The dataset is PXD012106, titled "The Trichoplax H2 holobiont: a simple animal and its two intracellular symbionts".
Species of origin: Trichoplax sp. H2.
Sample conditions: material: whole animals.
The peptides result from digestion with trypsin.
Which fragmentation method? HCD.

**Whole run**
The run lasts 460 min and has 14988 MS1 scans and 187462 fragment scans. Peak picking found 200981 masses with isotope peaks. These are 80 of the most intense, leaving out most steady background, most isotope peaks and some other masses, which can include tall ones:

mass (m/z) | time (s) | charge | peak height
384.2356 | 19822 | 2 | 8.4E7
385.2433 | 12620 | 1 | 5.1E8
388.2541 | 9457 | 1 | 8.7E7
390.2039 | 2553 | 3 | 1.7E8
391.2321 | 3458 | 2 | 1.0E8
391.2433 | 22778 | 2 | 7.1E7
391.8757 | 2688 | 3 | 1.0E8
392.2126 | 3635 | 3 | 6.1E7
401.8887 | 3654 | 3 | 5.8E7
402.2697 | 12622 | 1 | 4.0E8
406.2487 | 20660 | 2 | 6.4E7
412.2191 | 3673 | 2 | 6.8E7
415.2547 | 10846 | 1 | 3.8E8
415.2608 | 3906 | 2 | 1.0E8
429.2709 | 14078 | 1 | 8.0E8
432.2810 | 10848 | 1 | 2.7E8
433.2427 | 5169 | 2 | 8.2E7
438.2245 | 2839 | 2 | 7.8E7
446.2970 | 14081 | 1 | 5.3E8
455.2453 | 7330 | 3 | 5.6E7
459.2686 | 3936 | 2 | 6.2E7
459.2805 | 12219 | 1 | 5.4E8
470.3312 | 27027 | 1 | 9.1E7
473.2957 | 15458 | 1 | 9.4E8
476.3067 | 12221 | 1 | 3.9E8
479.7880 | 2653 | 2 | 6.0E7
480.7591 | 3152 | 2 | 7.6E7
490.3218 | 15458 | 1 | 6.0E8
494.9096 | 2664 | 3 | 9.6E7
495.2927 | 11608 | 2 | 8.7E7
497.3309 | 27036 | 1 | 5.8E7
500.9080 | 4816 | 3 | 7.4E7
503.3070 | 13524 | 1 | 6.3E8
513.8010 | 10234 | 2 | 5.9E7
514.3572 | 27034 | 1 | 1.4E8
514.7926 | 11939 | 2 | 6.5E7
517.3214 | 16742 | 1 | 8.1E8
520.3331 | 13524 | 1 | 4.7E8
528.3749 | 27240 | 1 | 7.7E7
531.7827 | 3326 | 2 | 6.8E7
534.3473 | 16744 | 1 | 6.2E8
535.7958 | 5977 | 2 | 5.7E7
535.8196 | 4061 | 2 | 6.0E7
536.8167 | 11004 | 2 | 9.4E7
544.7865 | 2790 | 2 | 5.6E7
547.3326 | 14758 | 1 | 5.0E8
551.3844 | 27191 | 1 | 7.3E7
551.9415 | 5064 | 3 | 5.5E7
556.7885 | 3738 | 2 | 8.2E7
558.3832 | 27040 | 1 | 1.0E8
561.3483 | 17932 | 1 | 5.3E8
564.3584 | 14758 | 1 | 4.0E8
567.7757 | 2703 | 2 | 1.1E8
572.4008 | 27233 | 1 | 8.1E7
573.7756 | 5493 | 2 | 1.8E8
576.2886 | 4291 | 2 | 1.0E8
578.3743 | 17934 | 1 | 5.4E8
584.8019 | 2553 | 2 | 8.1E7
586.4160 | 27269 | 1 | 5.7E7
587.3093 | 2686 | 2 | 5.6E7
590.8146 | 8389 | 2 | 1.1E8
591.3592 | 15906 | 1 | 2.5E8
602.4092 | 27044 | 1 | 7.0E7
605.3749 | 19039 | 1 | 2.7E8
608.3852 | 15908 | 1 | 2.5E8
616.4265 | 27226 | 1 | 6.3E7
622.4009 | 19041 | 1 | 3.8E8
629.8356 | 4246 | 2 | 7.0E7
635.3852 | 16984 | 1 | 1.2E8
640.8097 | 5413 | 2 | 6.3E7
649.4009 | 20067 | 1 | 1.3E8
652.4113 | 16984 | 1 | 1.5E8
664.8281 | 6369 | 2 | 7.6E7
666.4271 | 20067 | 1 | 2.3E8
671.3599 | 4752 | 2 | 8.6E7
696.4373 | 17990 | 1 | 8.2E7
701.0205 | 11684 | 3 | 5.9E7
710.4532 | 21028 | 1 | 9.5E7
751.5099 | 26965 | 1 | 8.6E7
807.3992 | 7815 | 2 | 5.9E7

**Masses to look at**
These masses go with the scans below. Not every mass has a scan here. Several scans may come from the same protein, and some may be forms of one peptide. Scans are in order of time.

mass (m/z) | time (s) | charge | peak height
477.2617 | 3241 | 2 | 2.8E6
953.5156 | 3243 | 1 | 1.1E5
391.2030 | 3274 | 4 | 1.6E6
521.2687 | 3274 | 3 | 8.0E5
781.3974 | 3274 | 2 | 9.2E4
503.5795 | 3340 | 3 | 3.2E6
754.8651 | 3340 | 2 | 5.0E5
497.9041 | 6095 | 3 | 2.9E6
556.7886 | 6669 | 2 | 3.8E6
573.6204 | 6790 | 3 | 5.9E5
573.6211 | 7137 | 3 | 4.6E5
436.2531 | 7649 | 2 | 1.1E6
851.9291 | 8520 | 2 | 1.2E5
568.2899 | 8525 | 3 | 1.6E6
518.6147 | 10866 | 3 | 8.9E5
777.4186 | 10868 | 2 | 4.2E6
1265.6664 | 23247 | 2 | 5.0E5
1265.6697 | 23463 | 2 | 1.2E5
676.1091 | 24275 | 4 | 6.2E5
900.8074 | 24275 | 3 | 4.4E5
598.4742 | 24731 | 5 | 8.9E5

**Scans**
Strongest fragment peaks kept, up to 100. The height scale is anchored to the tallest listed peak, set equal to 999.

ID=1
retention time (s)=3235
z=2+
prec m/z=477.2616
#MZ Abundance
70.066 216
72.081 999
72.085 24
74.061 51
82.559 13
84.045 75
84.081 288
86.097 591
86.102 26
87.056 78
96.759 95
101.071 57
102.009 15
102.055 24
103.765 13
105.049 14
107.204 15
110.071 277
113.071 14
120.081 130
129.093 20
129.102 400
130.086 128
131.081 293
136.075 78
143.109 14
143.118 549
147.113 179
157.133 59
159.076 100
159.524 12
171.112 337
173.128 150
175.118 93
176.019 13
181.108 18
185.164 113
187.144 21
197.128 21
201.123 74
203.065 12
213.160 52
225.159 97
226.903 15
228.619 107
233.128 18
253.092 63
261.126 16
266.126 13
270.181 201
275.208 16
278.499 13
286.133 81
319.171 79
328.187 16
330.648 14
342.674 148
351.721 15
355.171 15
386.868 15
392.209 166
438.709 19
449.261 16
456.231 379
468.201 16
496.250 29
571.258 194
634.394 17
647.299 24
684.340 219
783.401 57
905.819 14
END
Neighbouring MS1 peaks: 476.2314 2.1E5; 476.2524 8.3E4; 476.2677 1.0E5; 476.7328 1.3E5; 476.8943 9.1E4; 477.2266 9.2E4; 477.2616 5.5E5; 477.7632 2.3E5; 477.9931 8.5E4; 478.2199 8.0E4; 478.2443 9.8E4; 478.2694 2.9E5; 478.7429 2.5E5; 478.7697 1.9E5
Peak annotations:
y1	175.118
y3	319.171
y4	456.231
y4++	228.619
y5	571.258
y5++	286.133
y6	684.340
y6++	342.674
y7++	392.209
b2	171.112
b3	270.181
a2	143.118
int. LV-CO	185.164
int. LV	213.160
int. DH	253.092
int. VLD	328.187
imm. V	72.081
imm. L/I	86.097
imm. H	110.071
Proposed peptides:
  GLVLDHGSR: 0.99
Protein: T-complex protein 1 subunit zeta (TRIADDRAFT_38421, B3SAN6, Trichoplax adhaerens)

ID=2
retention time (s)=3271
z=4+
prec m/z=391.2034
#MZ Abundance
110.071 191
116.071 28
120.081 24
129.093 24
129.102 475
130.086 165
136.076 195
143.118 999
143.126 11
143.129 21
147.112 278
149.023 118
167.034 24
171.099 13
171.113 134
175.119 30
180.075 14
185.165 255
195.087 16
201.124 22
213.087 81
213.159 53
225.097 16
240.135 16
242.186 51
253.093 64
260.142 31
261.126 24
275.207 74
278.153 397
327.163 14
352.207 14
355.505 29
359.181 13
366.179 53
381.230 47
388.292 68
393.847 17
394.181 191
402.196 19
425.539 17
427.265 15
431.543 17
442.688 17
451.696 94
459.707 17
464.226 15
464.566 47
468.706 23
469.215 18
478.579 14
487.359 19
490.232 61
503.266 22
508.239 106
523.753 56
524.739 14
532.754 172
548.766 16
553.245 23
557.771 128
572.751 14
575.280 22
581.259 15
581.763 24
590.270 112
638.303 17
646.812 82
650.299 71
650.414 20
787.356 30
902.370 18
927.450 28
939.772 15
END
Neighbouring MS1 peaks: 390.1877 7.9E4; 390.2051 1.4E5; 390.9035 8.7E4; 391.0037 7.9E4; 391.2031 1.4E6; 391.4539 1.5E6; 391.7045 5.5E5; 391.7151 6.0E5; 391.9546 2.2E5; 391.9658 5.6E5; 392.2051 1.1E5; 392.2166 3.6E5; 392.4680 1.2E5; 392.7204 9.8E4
Relative to scan 1, the neutral mass is about 608.28 Da heavier. Recurring here: that scan's b2. Shifted by that mass, divided by the ion's charge: scan 1's y3 to 927.450 (y8 here), y4++ to 532.754 (y9++ here), y5++ to 590.270 (y10++ here), y6++ to 646.812 (y11++ here).
Peak annotations:
y1	147.112
y2	278.153
y4	490.232
y8	927.450
y8++	464.226
y9++	532.754
y9+++	355.505
y10++	590.270
y10+++	393.847
y11++	646.812
y11+++	431.543
y12+++	464.566
b2	171.113
y1-H2O	129.102
y1-NH3	130.086
y2-H2O	260.142
y2-NH3	261.126
y9-H2O++	523.753
y10-H2O++	581.259
y11-NH3++	638.303
a2	143.118
a3	242.186
int. LV-CO	185.165
int. HG	195.087
int. PD	213.087
int. LV	213.159
int. DH-CO	225.097
int. DH	253.093
int. LDH	366.179
imm. H	110.071
Proposed peptides:
  GLVLDHGSRHPDMK: 0.99
Protein: T-complex protein 1 subunit zeta (TRIADDRAFT_38421, B3SAN6, Trichoplax adhaerens)

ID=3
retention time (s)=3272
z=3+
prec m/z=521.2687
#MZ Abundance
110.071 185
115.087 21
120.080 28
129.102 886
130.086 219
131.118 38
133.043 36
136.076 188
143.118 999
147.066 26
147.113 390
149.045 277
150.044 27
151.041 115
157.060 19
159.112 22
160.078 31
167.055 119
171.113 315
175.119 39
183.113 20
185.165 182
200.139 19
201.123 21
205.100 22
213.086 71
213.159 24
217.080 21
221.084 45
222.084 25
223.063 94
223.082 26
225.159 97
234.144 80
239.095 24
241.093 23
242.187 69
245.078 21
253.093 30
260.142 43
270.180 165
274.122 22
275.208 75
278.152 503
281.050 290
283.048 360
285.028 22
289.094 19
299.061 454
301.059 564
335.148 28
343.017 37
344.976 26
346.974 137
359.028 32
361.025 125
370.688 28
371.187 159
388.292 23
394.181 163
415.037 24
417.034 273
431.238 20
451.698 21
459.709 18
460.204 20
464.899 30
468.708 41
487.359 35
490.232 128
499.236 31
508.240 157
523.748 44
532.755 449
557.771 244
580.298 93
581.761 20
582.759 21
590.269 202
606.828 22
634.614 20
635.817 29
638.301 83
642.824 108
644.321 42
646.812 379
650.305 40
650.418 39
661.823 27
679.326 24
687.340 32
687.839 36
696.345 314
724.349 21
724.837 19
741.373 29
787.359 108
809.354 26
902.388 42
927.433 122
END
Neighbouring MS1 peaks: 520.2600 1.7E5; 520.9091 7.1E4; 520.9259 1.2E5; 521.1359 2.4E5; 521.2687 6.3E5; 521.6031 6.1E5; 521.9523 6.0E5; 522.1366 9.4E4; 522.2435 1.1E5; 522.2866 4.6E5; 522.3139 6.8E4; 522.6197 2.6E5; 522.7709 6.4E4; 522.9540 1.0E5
Same neutral mass as scan 2, at another charge and at about the same time. The peaks in common include that scan's b2, y1, y2, y4, y9++, y10++ and y11++.
Peak annotations:
y1	147.113
y2	278.152
y4	490.232
y9++	532.755
y10++	590.269
y11++	646.812
y12++	696.345
b2	171.113
b3	270.180
b12++	642.824
y1-H2O	129.102
y1-NH3	130.086
y2-H2O	260.142
y9-H2O++	523.748
y10-NH3++	581.761
y11-NH3++	638.301
y12-H2O++	687.340
a2	143.118
a3	242.187
int. LV-CO	185.165
int. PD	213.086
int. LV	213.159
int. DH	253.093
imm. H	110.071
y12-H2O++ iso1	687.839
Proposed peptides:
  GLVLDHGSRHPDMK: 0.99
Protein: T-complex protein 1 subunit zeta (TRIADDRAFT_38421, B3SAN6, Trichoplax adhaerens)

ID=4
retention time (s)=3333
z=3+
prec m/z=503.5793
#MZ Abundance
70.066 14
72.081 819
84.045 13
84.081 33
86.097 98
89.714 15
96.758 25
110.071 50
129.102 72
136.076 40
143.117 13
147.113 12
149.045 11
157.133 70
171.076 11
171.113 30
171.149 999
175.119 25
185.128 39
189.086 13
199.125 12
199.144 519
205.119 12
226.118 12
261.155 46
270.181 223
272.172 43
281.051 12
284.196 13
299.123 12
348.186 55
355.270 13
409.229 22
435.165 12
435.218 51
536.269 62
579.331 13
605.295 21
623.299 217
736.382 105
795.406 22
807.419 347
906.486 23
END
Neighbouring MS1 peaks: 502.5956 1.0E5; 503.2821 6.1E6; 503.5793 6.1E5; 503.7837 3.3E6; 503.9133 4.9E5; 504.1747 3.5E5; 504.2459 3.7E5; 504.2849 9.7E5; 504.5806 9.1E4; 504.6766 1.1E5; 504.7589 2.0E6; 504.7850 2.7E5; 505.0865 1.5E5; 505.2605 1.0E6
Peak annotations:
y1	175.119
y2	272.172
y3	409.229
y3++	205.119
y5	579.331
y7	795.406
b4-NH3	435.165
b5-H2O++	299.123
imm. P	70.066
imm. V	72.081
imm. E-H2O	84.045
imm. L/I	86.097
imm. H	110.071
imm. Y	136.076
Proposed peptides:
  QADHYVSEGLHPR: 0.90
Protein: T-complex protein 1 subunit zeta (TRIADDRAFT_38421, B3SAN6, Trichoplax adhaerens)
Likely interfering peptide: VVALSTSSNK, 2+, precursor 503.28. Ions: y1 147.113, b2 199.144, y2 261.155, b3 270.181, y3 348.186, y4 435.218, y5 536.269, y6 623.299, y7 736.382, y8 807.419, y9 906.486

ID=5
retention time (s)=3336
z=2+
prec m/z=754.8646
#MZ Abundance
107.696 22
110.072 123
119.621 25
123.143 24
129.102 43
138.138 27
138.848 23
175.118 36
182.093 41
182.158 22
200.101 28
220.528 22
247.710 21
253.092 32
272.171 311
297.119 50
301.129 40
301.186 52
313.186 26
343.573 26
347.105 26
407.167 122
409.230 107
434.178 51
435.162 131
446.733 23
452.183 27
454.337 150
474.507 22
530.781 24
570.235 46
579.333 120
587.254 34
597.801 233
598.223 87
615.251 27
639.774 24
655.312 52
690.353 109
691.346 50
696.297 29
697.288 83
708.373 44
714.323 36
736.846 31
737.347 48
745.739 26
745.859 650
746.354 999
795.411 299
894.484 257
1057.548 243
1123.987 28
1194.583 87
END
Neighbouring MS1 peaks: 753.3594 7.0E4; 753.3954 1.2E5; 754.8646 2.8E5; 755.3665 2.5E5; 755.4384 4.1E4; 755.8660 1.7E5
The same neutral mass as scan 4, in a different charge state and at about the same time. Shared peaks include that scan's y1, y2, y3, y5 and y7.
Peak annotations:
y1	175.118
y2	272.171
y3	409.230
y5	579.333
y6	708.373
y7	795.411
y8	894.484
y9	1057.548
y10	1194.583
y10++	597.801
y11++	655.312
b2	200.101
b4	452.183
b5	615.251
b6	714.323
y6-H2O	690.353
y6-NH3	691.346
b2-H2O	182.093
b3-H2O	297.119
b4-H2O	434.178
b4-NH3	435.162
b5-NH3	598.223
b6-H2O	696.297
b6-NH3	697.288
a5	587.254
precursor-H2O++	745.859
precursor-NH3++	746.354
int. DH	253.092
int. HY	301.129
imm. H	110.072
Proposed peptides:
  QADHYVSEGLHPR: 0.99
Protein: T-complex protein 1 subunit zeta (TRIADDRAFT_38421, B3SAN6, Trichoplax adhaerens)

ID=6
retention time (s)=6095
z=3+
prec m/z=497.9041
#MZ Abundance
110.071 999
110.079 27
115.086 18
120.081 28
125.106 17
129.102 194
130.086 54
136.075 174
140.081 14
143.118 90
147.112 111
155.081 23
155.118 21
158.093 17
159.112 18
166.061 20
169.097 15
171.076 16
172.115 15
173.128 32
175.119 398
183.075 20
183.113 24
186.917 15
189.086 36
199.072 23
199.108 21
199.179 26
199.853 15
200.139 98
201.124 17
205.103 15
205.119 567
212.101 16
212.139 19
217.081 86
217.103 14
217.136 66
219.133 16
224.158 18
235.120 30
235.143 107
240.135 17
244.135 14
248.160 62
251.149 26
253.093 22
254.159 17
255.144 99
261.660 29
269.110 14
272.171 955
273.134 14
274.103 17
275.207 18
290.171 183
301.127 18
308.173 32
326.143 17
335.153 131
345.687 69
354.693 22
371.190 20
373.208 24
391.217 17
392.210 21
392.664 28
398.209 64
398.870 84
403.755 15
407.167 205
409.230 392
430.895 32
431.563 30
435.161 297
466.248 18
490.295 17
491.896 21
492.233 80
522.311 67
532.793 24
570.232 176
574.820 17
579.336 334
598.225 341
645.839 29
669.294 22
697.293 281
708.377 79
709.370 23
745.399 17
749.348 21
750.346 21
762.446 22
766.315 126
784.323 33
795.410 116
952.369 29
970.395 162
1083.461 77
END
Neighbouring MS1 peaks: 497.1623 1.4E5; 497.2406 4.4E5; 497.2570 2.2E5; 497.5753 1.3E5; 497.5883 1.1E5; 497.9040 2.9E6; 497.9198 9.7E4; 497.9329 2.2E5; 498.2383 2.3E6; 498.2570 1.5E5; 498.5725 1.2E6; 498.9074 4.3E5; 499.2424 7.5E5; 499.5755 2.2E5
Relative to scan 5, the neutral mass is about 17.02 Da lighter. The peaks in common include scan 5's y1, y2, y3, y5, y6 and y7. Moved by the same mass: scan 5's b2 to 183.075, b4 to 435.161, b5 to 598.225, b6 to 697.293.
Peak annotations:
y1	175.119
y2	272.171
y3	409.230
y3++	205.119
y4	522.311
y4++	261.660
y5	579.336
y5++	290.171
y6	708.377
y6++	354.693
y7	795.410
y7++	398.209
y10+++	398.870
b2	183.075
b4	435.161
b5	598.225
b6	697.293
b7	784.323
b7++	392.664
b9	970.395
y1-NH3	158.093
y2-H2O	254.159
y2-NH3	255.144
y3-H2O	391.217
y6-H2O++	345.687
b7-H2O	766.315
b9-H2O	952.369
a2	155.081
a4	407.167
a5	570.232
a6	669.294
precursor-H2O+++	491.896
precursor-NH3+++	492.233
int. SE-CO	189.086
int. SE-H2O	199.072
int. SE	217.081
int. HP	235.120
int. LH	251.149
int. DH	253.093
int. HY-CO	273.134
int. SEG	274.103
int. HY	301.127
int. GLH	308.173
imm. H	110.071
imm. Y	136.075
Proposed peptides:
  [Gln->pyro-Glu]-QADHYVSEGLHPR: 0.99
Protein: T-complex protein 1 subunit zeta (TRIADDRAFT_38421, B3SAN6, Trichoplax adhaerens)

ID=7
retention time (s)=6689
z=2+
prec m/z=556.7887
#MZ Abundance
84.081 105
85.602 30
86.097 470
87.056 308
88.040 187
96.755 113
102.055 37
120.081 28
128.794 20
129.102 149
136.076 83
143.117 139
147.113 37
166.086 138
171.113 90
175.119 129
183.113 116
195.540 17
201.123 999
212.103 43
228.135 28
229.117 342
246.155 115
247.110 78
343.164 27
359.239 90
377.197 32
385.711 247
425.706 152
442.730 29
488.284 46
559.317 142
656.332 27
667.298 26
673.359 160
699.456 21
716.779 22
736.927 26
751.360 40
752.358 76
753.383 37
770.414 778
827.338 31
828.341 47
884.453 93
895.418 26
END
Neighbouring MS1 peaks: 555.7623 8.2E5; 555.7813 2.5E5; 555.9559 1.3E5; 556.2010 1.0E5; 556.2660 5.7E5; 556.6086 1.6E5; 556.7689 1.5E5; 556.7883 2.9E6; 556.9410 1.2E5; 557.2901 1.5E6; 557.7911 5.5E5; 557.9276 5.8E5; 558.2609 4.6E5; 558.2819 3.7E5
Peak annotations:
y1	175.119
y2	246.155
y3	359.239
y4	488.284
y5	559.317
y6	673.359
y7	770.414
y7++	385.711
y8	884.453
y8++	442.730
b2	229.117
b3	343.164
y6-NH3	656.332
y7-NH3	753.383
y7-NH3++	377.197
a1	88.040
a2	201.123
int. NP	212.103
int. LN	228.135
imm. L/I	86.097
imm. N	87.056
imm. E	102.055
Proposed peptides:
  DLNPNAEIAR: 0.99
Protein: T-complex protein 1 subunit zeta (TRIADDRAFT_38421, B3SAN6, Trichoplax adhaerens)

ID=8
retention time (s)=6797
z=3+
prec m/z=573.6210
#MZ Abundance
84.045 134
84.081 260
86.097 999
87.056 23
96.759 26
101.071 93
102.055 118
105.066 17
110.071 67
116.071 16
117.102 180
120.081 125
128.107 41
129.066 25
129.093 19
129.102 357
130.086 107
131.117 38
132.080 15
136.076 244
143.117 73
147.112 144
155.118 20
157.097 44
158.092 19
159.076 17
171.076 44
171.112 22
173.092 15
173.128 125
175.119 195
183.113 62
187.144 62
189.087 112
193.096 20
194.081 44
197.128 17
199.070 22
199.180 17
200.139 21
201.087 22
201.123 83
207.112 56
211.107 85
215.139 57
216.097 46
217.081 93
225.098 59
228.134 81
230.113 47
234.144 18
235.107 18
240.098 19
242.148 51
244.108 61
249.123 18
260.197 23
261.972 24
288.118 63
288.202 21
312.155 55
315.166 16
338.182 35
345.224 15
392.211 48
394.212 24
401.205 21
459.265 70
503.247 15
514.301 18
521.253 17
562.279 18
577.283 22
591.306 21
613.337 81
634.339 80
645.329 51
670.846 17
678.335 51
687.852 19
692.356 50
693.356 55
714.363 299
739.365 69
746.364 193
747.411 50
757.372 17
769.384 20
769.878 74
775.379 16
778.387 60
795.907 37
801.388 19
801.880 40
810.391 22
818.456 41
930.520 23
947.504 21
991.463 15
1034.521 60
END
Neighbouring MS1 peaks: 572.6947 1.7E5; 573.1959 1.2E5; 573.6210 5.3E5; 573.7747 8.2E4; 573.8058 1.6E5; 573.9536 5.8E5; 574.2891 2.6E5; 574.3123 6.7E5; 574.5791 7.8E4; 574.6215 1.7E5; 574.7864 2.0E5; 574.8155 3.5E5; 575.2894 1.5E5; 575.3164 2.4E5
Peak annotations:
y1	175.119
y3	345.224
y4	459.265
y9++	514.301
y11++	645.329
y13++	746.364
y14++	810.391
b2	228.134
b3	315.166
y1-NH3	158.092
y11-CH4SO++	613.337
y13-CH4SO++	714.363
y14-CH4SO++	778.387
y14-H2O++	801.388
y14-NH3++	801.880
b2-NH3	211.107
a2	200.139
imm. Q-NH3	84.045
imm. L/I	86.097
imm. N	87.056
imm. Q	101.071
Proposed peptides:
  VQSDM[Oxidation]DRDALINVAR: 0.99
Protein: T-complex protein 1 subunit zeta (TRIADDRAFT_38421, B3SAN6, Trichoplax adhaerens)

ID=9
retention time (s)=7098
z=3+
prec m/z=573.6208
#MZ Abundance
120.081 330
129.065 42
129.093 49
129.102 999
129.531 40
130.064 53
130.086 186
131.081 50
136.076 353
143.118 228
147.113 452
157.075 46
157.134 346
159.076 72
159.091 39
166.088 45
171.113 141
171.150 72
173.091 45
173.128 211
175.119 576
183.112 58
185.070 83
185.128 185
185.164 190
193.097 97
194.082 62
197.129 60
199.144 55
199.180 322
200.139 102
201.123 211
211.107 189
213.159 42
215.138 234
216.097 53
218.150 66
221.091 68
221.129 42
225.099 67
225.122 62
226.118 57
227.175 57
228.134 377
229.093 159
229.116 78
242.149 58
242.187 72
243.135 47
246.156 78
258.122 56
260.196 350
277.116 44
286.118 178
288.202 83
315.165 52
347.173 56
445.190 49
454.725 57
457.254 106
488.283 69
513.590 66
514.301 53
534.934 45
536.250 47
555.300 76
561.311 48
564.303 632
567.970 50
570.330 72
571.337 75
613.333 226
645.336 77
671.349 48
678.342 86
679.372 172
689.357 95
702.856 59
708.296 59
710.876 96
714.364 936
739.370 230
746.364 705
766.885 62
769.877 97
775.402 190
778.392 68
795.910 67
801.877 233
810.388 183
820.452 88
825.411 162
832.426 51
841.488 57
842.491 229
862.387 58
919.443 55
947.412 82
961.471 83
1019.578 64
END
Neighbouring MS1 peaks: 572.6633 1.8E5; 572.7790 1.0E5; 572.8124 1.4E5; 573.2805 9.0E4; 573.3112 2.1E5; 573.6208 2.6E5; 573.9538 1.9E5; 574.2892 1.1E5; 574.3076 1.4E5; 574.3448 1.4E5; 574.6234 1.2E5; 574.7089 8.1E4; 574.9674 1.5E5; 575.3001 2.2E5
The same precursor as scan 8, but 5 min later. Shared peaks include scan 8's b2, b3, y1, y9++, y11++, y13++ and y14++.
Peak annotations:
y1	175.119
y2	246.156
y9++	514.301
y11++	645.336
y12++	702.856
y13++	746.364
y14++	810.388
b2	228.134
b3	315.165
y11-CH4SO++	613.333
y13-CH4SO++	714.364
y14-CH4SO++	778.392
y14-NH3++	801.877
b2-NH3	211.107
a2	200.139
Proposed peptides:
  VQSDM[Oxidation]DRDALINVAR: 0.99
Protein: T-complex protein 1 subunit zeta (TRIADDRAFT_38421, B3SAN6, Trichoplax adhaerens)

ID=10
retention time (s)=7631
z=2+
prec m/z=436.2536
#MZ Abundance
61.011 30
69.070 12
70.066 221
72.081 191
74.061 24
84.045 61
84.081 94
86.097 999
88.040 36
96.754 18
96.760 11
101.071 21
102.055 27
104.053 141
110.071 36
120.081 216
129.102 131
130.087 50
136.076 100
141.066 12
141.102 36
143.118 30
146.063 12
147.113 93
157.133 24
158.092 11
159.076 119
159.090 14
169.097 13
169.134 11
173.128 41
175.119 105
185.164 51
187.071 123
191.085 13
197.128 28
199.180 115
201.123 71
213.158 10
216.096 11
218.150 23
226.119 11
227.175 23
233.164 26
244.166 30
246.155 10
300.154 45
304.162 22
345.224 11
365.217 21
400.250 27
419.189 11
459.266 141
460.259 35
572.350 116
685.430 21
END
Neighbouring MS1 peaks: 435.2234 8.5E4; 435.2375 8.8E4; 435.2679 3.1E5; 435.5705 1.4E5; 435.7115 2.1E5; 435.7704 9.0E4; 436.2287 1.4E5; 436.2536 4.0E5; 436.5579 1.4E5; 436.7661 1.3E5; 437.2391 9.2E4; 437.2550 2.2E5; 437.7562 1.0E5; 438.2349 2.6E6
Relative to scan 8, the neutral mass is about 847.35 Da lighter. Shared peaks include scan 8's y1, y3 and y4.
Peak annotations:
y1	175.119
y2	246.155
y3	345.224
y4	459.266
y5	572.350
y6	685.430
b2	187.071
b3	300.154
y1-NH3	158.092
a1	88.040
a2	159.076
int. LI-CO	199.180
int. LI	227.175
imm. V	72.081
imm. L/I	86.097
Proposed peptides:
  DALINVAR: 0.99
Protein: T-complex protein 1 subunit zeta (TRIADDRAFT_38421, B3SAN6, Trichoplax adhaerens)

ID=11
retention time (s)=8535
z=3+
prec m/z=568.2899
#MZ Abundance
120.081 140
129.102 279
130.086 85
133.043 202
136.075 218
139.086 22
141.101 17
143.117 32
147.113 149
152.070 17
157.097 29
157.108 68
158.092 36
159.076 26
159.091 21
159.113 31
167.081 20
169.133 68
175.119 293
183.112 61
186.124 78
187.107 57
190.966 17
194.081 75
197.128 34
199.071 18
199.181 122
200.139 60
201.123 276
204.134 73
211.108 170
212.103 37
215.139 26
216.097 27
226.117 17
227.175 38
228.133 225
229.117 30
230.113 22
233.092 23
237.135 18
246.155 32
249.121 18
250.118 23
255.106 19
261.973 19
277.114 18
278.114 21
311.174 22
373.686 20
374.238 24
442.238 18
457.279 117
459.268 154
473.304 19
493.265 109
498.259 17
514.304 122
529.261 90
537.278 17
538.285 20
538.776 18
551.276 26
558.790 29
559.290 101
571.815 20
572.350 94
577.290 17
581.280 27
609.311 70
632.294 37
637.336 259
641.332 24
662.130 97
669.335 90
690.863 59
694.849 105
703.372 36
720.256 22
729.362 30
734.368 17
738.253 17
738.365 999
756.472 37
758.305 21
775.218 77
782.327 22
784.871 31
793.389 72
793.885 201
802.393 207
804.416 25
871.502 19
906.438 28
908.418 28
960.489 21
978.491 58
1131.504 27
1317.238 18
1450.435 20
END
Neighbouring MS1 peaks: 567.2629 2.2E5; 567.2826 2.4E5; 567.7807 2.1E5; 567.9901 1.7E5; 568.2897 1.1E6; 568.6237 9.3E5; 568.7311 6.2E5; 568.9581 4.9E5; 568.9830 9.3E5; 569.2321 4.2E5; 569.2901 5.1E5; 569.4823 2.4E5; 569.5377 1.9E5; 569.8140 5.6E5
Relative to scan 9, this peptide measures about 15.99 Da lighter. The peaks in common include that scan's b2, y1, y2 and y9++. Shifted by that mass, divided by the ion's charge: that scan's y11++ to 637.336, y12++ to 694.849, y13++ to 738.365, y14++ to 802.393.
Peak annotations:
y1	175.119
y2	246.155
y4	459.268
y5	572.350
y7	756.472
y8	871.502
y9++	514.304
y10++	571.815
y11++	637.336
y12++	694.849
y13++	738.365
y14++	802.393
b2	228.133
b10	1131.504
b13++	729.362
y1-H2O	157.108
y1-NH3	158.092
y4-NH3	442.238
y14-H2O++	793.389
y14-NH3++	793.885
b2-NH3	211.108
a2	200.139
int. LI-CO	199.181
int. QS	216.097
int. LI	227.175
Proposed peptides:
  VQSDMDRDALINVAR: 0.99
Protein: T-complex protein 1 subunit zeta (TRIADDRAFT_38421, B3SAN6, Trichoplax adhaerens)

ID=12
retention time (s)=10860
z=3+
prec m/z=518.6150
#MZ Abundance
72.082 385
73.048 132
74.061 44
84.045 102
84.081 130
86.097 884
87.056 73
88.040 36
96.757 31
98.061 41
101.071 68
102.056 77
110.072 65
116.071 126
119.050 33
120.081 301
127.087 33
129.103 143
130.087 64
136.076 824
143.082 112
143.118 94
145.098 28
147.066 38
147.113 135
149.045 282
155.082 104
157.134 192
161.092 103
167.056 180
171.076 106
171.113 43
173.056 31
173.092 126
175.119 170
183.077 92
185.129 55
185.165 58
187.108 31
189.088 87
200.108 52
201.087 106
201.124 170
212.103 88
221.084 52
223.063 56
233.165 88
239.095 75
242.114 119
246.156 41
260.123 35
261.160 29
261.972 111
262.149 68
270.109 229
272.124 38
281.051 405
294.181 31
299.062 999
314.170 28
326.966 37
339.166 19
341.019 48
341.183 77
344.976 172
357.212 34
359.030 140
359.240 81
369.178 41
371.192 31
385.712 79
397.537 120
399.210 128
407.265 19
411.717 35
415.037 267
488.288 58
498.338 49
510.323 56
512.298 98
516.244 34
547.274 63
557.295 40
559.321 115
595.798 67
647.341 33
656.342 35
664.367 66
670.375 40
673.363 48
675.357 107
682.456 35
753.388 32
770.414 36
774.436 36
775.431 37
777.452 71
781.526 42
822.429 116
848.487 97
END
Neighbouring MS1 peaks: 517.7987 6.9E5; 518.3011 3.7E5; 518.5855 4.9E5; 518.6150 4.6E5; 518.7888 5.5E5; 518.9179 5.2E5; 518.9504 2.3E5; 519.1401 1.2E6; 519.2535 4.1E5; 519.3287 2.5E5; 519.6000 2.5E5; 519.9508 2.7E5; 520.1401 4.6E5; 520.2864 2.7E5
Against scan 7, the neutral mass is about 441.26 Da heavier. Recurring here: that scan's y1, y2, y3, y4, y5, y6, y7 and y7++. Moved by the same mass: that scan's b2 to 670.375 (b6 here).
Peak annotations:
y1	175.119
y2	246.156
y3	359.240
y4	488.288
y5	559.321
y6	673.363
y7	770.414
y7++	385.712
b2	201.087
b3	314.170
b5	557.295
b6	670.375
y6-NH3	656.342
y7-NH3	753.388
b2-H2O	183.077
a1	102.056
a2	173.092
imm. E-H2O	84.045
imm. K-NH3	84.081
imm. L/I	86.097
imm. N	87.056
imm. D	88.040
Proposed peptides:
  [Acetyl]-SAIKDLNPNAEIAR: 0.99
Protein: T-complex protein 1 subunit zeta (TRIADDRAFT_38421, B3SAN6, Trichoplax adhaerens)

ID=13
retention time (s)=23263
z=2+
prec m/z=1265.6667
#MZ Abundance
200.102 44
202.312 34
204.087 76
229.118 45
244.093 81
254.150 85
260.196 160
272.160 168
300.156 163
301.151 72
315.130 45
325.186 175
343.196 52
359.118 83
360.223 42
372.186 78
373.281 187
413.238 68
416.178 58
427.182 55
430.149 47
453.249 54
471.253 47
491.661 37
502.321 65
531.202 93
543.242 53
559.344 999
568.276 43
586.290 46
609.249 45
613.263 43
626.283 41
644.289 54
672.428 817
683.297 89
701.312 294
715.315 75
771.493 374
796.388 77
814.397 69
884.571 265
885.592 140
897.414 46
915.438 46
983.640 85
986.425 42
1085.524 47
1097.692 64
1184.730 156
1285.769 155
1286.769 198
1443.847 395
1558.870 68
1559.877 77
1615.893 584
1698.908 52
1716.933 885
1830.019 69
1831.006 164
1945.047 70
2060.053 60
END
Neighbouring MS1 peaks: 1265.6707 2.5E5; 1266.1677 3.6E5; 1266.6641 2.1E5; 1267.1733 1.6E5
Peak annotations:
y2	260.196
y3	373.281
y4	502.321
y5	559.344
y6	672.428
y7	771.493
y8	884.571
y9	983.640
y10	1097.692
y11	1184.730
y12	1285.769
y14	1443.847
y15	1558.870
y16	1615.893
y17	1716.933
y18	1830.019
y19	1945.047
y20	2060.053
b3	272.160
b4	343.196
b5	471.253
b6	586.290
b7	701.312
b8	814.397
b9	915.438
y17-H2O	1698.908
b3-H2O	254.150
b4-H2O	325.186
b5-H2O	453.249
b6-H2O	568.276
b7-H2O	683.297
b8-H2O	796.388
b9-H2O	897.414
int. AQ	200.102
int. DI	229.118
int. QD	244.093
int. IGE	300.156
int. TAQ	301.151
int. AQD	315.130
int. QDD	359.118
int. ATAQ	372.186
int. IGEL	413.238
int. TAQD	416.178
y12 iso1	1286.769
y15 iso1	1559.877
Proposed peptides:
  VATAQDDITGDGTTSNVLVIGELLK: 0.99
Protein: T-complex protein 1 subunit zeta (TRIADDRAFT_38421, B3SAN6, Trichoplax adhaerens)

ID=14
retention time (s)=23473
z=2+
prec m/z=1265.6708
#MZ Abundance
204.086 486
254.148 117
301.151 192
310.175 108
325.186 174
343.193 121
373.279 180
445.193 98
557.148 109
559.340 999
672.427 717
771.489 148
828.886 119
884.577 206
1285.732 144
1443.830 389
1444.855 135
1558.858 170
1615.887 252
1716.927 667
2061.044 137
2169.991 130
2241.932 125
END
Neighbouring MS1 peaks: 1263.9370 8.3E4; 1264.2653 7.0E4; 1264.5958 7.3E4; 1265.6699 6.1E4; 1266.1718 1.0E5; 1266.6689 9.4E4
Same precursor as scan 13, but 4 min later. Shared peaks include scan 13's y5, y6, y7, y8, y14, y15, y16 and y17.
Peak annotations:
y3	373.279
y5	559.340
y6	672.427
y7	771.489
y8	884.577
y14	1443.830
y15	1558.858
y16	1615.887
y17	1716.927
b4	343.193
b3-H2O	254.148
b4-H2O	325.186
int. TAQ	301.151
int. DDIT	445.193
Proposed peptides:
  VATAQDDITGDGTTSNVLVIGELLK: 0.90
Protein: T-complex protein 1 subunit zeta (TRIADDRAFT_38421, B3SAN6, Trichoplax adhaerens)

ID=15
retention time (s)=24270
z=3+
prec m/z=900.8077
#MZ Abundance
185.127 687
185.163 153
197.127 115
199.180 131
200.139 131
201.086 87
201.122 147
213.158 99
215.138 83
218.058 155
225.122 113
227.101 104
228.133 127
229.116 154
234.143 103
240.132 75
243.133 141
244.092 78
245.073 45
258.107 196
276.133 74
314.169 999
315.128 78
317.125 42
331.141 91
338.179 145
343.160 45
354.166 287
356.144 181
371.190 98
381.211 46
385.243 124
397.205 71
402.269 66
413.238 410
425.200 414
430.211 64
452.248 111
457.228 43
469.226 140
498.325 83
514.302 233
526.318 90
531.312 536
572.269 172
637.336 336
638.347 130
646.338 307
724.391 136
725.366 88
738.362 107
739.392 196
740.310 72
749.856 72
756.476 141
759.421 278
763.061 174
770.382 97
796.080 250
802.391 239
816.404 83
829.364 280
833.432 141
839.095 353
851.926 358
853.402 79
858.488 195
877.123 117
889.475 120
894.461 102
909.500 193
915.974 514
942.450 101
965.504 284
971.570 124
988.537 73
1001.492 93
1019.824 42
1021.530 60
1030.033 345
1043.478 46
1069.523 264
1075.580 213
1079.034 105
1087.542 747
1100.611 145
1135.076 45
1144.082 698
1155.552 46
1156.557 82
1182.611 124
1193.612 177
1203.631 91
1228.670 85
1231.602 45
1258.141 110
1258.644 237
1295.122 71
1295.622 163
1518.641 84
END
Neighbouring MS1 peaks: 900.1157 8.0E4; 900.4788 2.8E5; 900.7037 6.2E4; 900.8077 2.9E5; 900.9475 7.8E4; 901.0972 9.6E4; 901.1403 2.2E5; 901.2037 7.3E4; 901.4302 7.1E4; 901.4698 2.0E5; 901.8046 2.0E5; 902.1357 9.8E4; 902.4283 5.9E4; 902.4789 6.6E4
Peak annotations:
y7	756.476
y9++	514.302
y11++	637.336
y13++	738.362
y14++	802.391
y15++	851.926
y16++	915.974
y17++	965.504
y18++	1030.033
y19++	1087.542
y20++	1144.082
y21++	1193.612
y21+++	796.080
y22++	1258.141
y22+++	839.095
b2	185.127
b3	314.169
b4	413.238
b5	526.318
b7	770.382
y19-NH3++	1079.034
y20-H2O++	1135.076
a4	385.243
a5	498.325
precursor-H2O+++	894.461
int. EVLD	457.228
y22++ iso1	1258.644
Proposed peptides:
  ALEVLDEVKVQSDMDRDALINVAR at M+1: 0.99
Protein: T-complex protein 1 subunit zeta (TRIADDRAFT_38421, B3SAN6, Trichoplax adhaerens)

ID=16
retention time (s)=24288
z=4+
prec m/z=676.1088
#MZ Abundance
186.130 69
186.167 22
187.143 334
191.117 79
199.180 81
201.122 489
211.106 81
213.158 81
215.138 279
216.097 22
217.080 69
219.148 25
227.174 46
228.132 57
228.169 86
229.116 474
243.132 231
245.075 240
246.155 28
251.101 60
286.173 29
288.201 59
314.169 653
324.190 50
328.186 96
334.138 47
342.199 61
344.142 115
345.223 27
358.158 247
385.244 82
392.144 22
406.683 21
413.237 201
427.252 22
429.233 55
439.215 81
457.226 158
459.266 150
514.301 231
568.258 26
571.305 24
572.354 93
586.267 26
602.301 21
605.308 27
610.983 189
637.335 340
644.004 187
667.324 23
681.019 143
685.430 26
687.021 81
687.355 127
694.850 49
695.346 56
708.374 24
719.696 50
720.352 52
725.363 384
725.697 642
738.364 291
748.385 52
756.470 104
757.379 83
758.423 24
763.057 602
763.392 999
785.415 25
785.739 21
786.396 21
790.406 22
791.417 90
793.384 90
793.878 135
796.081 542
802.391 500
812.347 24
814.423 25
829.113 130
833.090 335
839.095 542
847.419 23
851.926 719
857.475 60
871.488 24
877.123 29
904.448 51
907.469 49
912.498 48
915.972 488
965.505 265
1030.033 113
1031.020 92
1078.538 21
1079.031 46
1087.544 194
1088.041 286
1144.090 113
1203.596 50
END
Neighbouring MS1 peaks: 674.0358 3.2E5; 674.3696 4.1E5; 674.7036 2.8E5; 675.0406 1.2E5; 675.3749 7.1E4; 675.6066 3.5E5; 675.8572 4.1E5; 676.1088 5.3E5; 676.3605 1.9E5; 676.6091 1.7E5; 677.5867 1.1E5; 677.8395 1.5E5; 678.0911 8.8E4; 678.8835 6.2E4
Peak annotations:
y2	246.155
y3	345.223
y4	459.266
y5	572.354
y6	685.430
y7	756.470
y8	871.488
y9++	514.301
y11++	637.335
y12++	694.850
y13++	738.364
y14++	802.391
y15++	851.926
y16++	915.972
y16+++	610.983
y17++	965.505
y17+++	644.004
y18++	1030.033
y18+++	687.021
y19++	1087.544
y19+++	725.363
y20++	1144.090
y20+++	763.057
y21+++	796.081
y22+++	839.095
b3	314.169
b4	413.237
y14-H2O++	793.384
y14-NH3++	793.878
y16-NH3++	907.469
y19-H2O++	1078.538
y19-NH3++	1079.031
a3	286.173
a4	385.244
int. LI-CO	199.180
int. EV-CO	201.122
int. EV-H2O	211.106
int. VL	213.158
int. LE-CO	215.138
int. QS	216.097
int. DE-CO	217.080
int. LI	227.174
int. VQ	228.132
int. VK	228.169
int. EV	229.116
int. LE	243.132
int. DE	245.075
int. LEV-H2O	324.190
int. VLD	328.186
int. LEV	342.199
int. DEV	344.142
int. LDE	358.158
int. EVLD	457.226
y18+++ iso1	687.355
y12++ iso1	695.346
y19+++ iso1	725.697
y20+++ iso1	763.392
y19++ iso1	1088.041
Proposed peptides:
  ALEVLDEVKVQSDMDRDALINVAR at M+2: 0.99
Protein: T-complex protein 1 subunit zeta (TRIADDRAFT_38421, B3SAN6, Trichoplax adhaerens)

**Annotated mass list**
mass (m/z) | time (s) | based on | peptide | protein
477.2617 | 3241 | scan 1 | GLVLDHGSR | T-complex protein 1 subunit zeta (B3SAN6)
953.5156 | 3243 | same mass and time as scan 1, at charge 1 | GLVLDHGSR | T-complex protein 1 subunit zeta (B3SAN6)
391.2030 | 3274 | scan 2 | GLVLDHGSRHPDMK | T-complex protein 1 subunit zeta (B3SAN6)
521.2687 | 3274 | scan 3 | GLVLDHGSRHPDMK | T-complex protein 1 subunit zeta (B3SAN6)
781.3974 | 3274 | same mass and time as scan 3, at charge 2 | GLVLDHGSRHPDMK | T-complex protein 1 subunit zeta (B3SAN6)
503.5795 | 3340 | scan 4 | QADHYVSEGLHPR | T-complex protein 1 subunit zeta (B3SAN6)
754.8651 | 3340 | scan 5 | QADHYVSEGLHPR | T-complex protein 1 subunit zeta (B3SAN6)
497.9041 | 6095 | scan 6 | [Gln->pyro-Glu]-QADHYVSEGLHPR | T-complex protein 1 subunit zeta (B3SAN6)
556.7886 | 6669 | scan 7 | DLNPNAEIAR | T-complex protein 1 subunit zeta (B3SAN6)
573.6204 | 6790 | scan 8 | VQSDM[Oxidation]DRDALINVAR | T-complex protein 1 subunit zeta (B3SAN6)
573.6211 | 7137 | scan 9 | VQSDM[Oxidation]DRDALINVAR | T-complex protein 1 subunit zeta (B3SAN6)
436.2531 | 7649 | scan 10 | DALINVAR | T-complex protein 1 subunit zeta (B3SAN6)
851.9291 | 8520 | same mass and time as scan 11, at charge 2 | VQSDMDRDALINVAR | T-complex protein 1 subunit zeta (B3SAN6)
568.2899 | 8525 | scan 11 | VQSDMDRDALINVAR | T-complex protein 1 subunit zeta (B3SAN6)
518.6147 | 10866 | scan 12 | [Acetyl]-SAIKDLNPNAEIAR | T-complex protein 1 subunit zeta (B3SAN6)
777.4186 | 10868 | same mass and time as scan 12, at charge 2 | [Acetyl]-SAIKDLNPNAEIAR | T-complex protein 1 subunit zeta (B3SAN6)
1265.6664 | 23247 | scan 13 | VATAQDDITGDGTTSNVLVIGELLK | T-complex protein 1 subunit zeta (B3SAN6)
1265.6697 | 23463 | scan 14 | VATAQDDITGDGTTSNVLVIGELLK | T-complex protein 1 subunit zeta (B3SAN6)
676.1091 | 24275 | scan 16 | ALEVLDEVKVQSDMDRDALINVAR at M+2 | T-complex protein 1 subunit zeta (B3SAN6)
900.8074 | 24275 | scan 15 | ALEVLDEVKVQSDMDRDALINVAR at M+1 | T-complex protein 1 subunit zeta (B3SAN6)
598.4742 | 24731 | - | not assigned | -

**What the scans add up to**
- Scans 1, 2, 3, 4, 5, 6, 7, 8, 9, 10, 11, 12, 13, 14, 15 and 16: 9 peptides of T-complex protein 1 subunit zeta (TRIADDRAFT_38421, B3SAN6, Trichoplax adhaerens). These scans cover residues 2-15, 80-117, 130-153 and 209-222 of its 531 residues.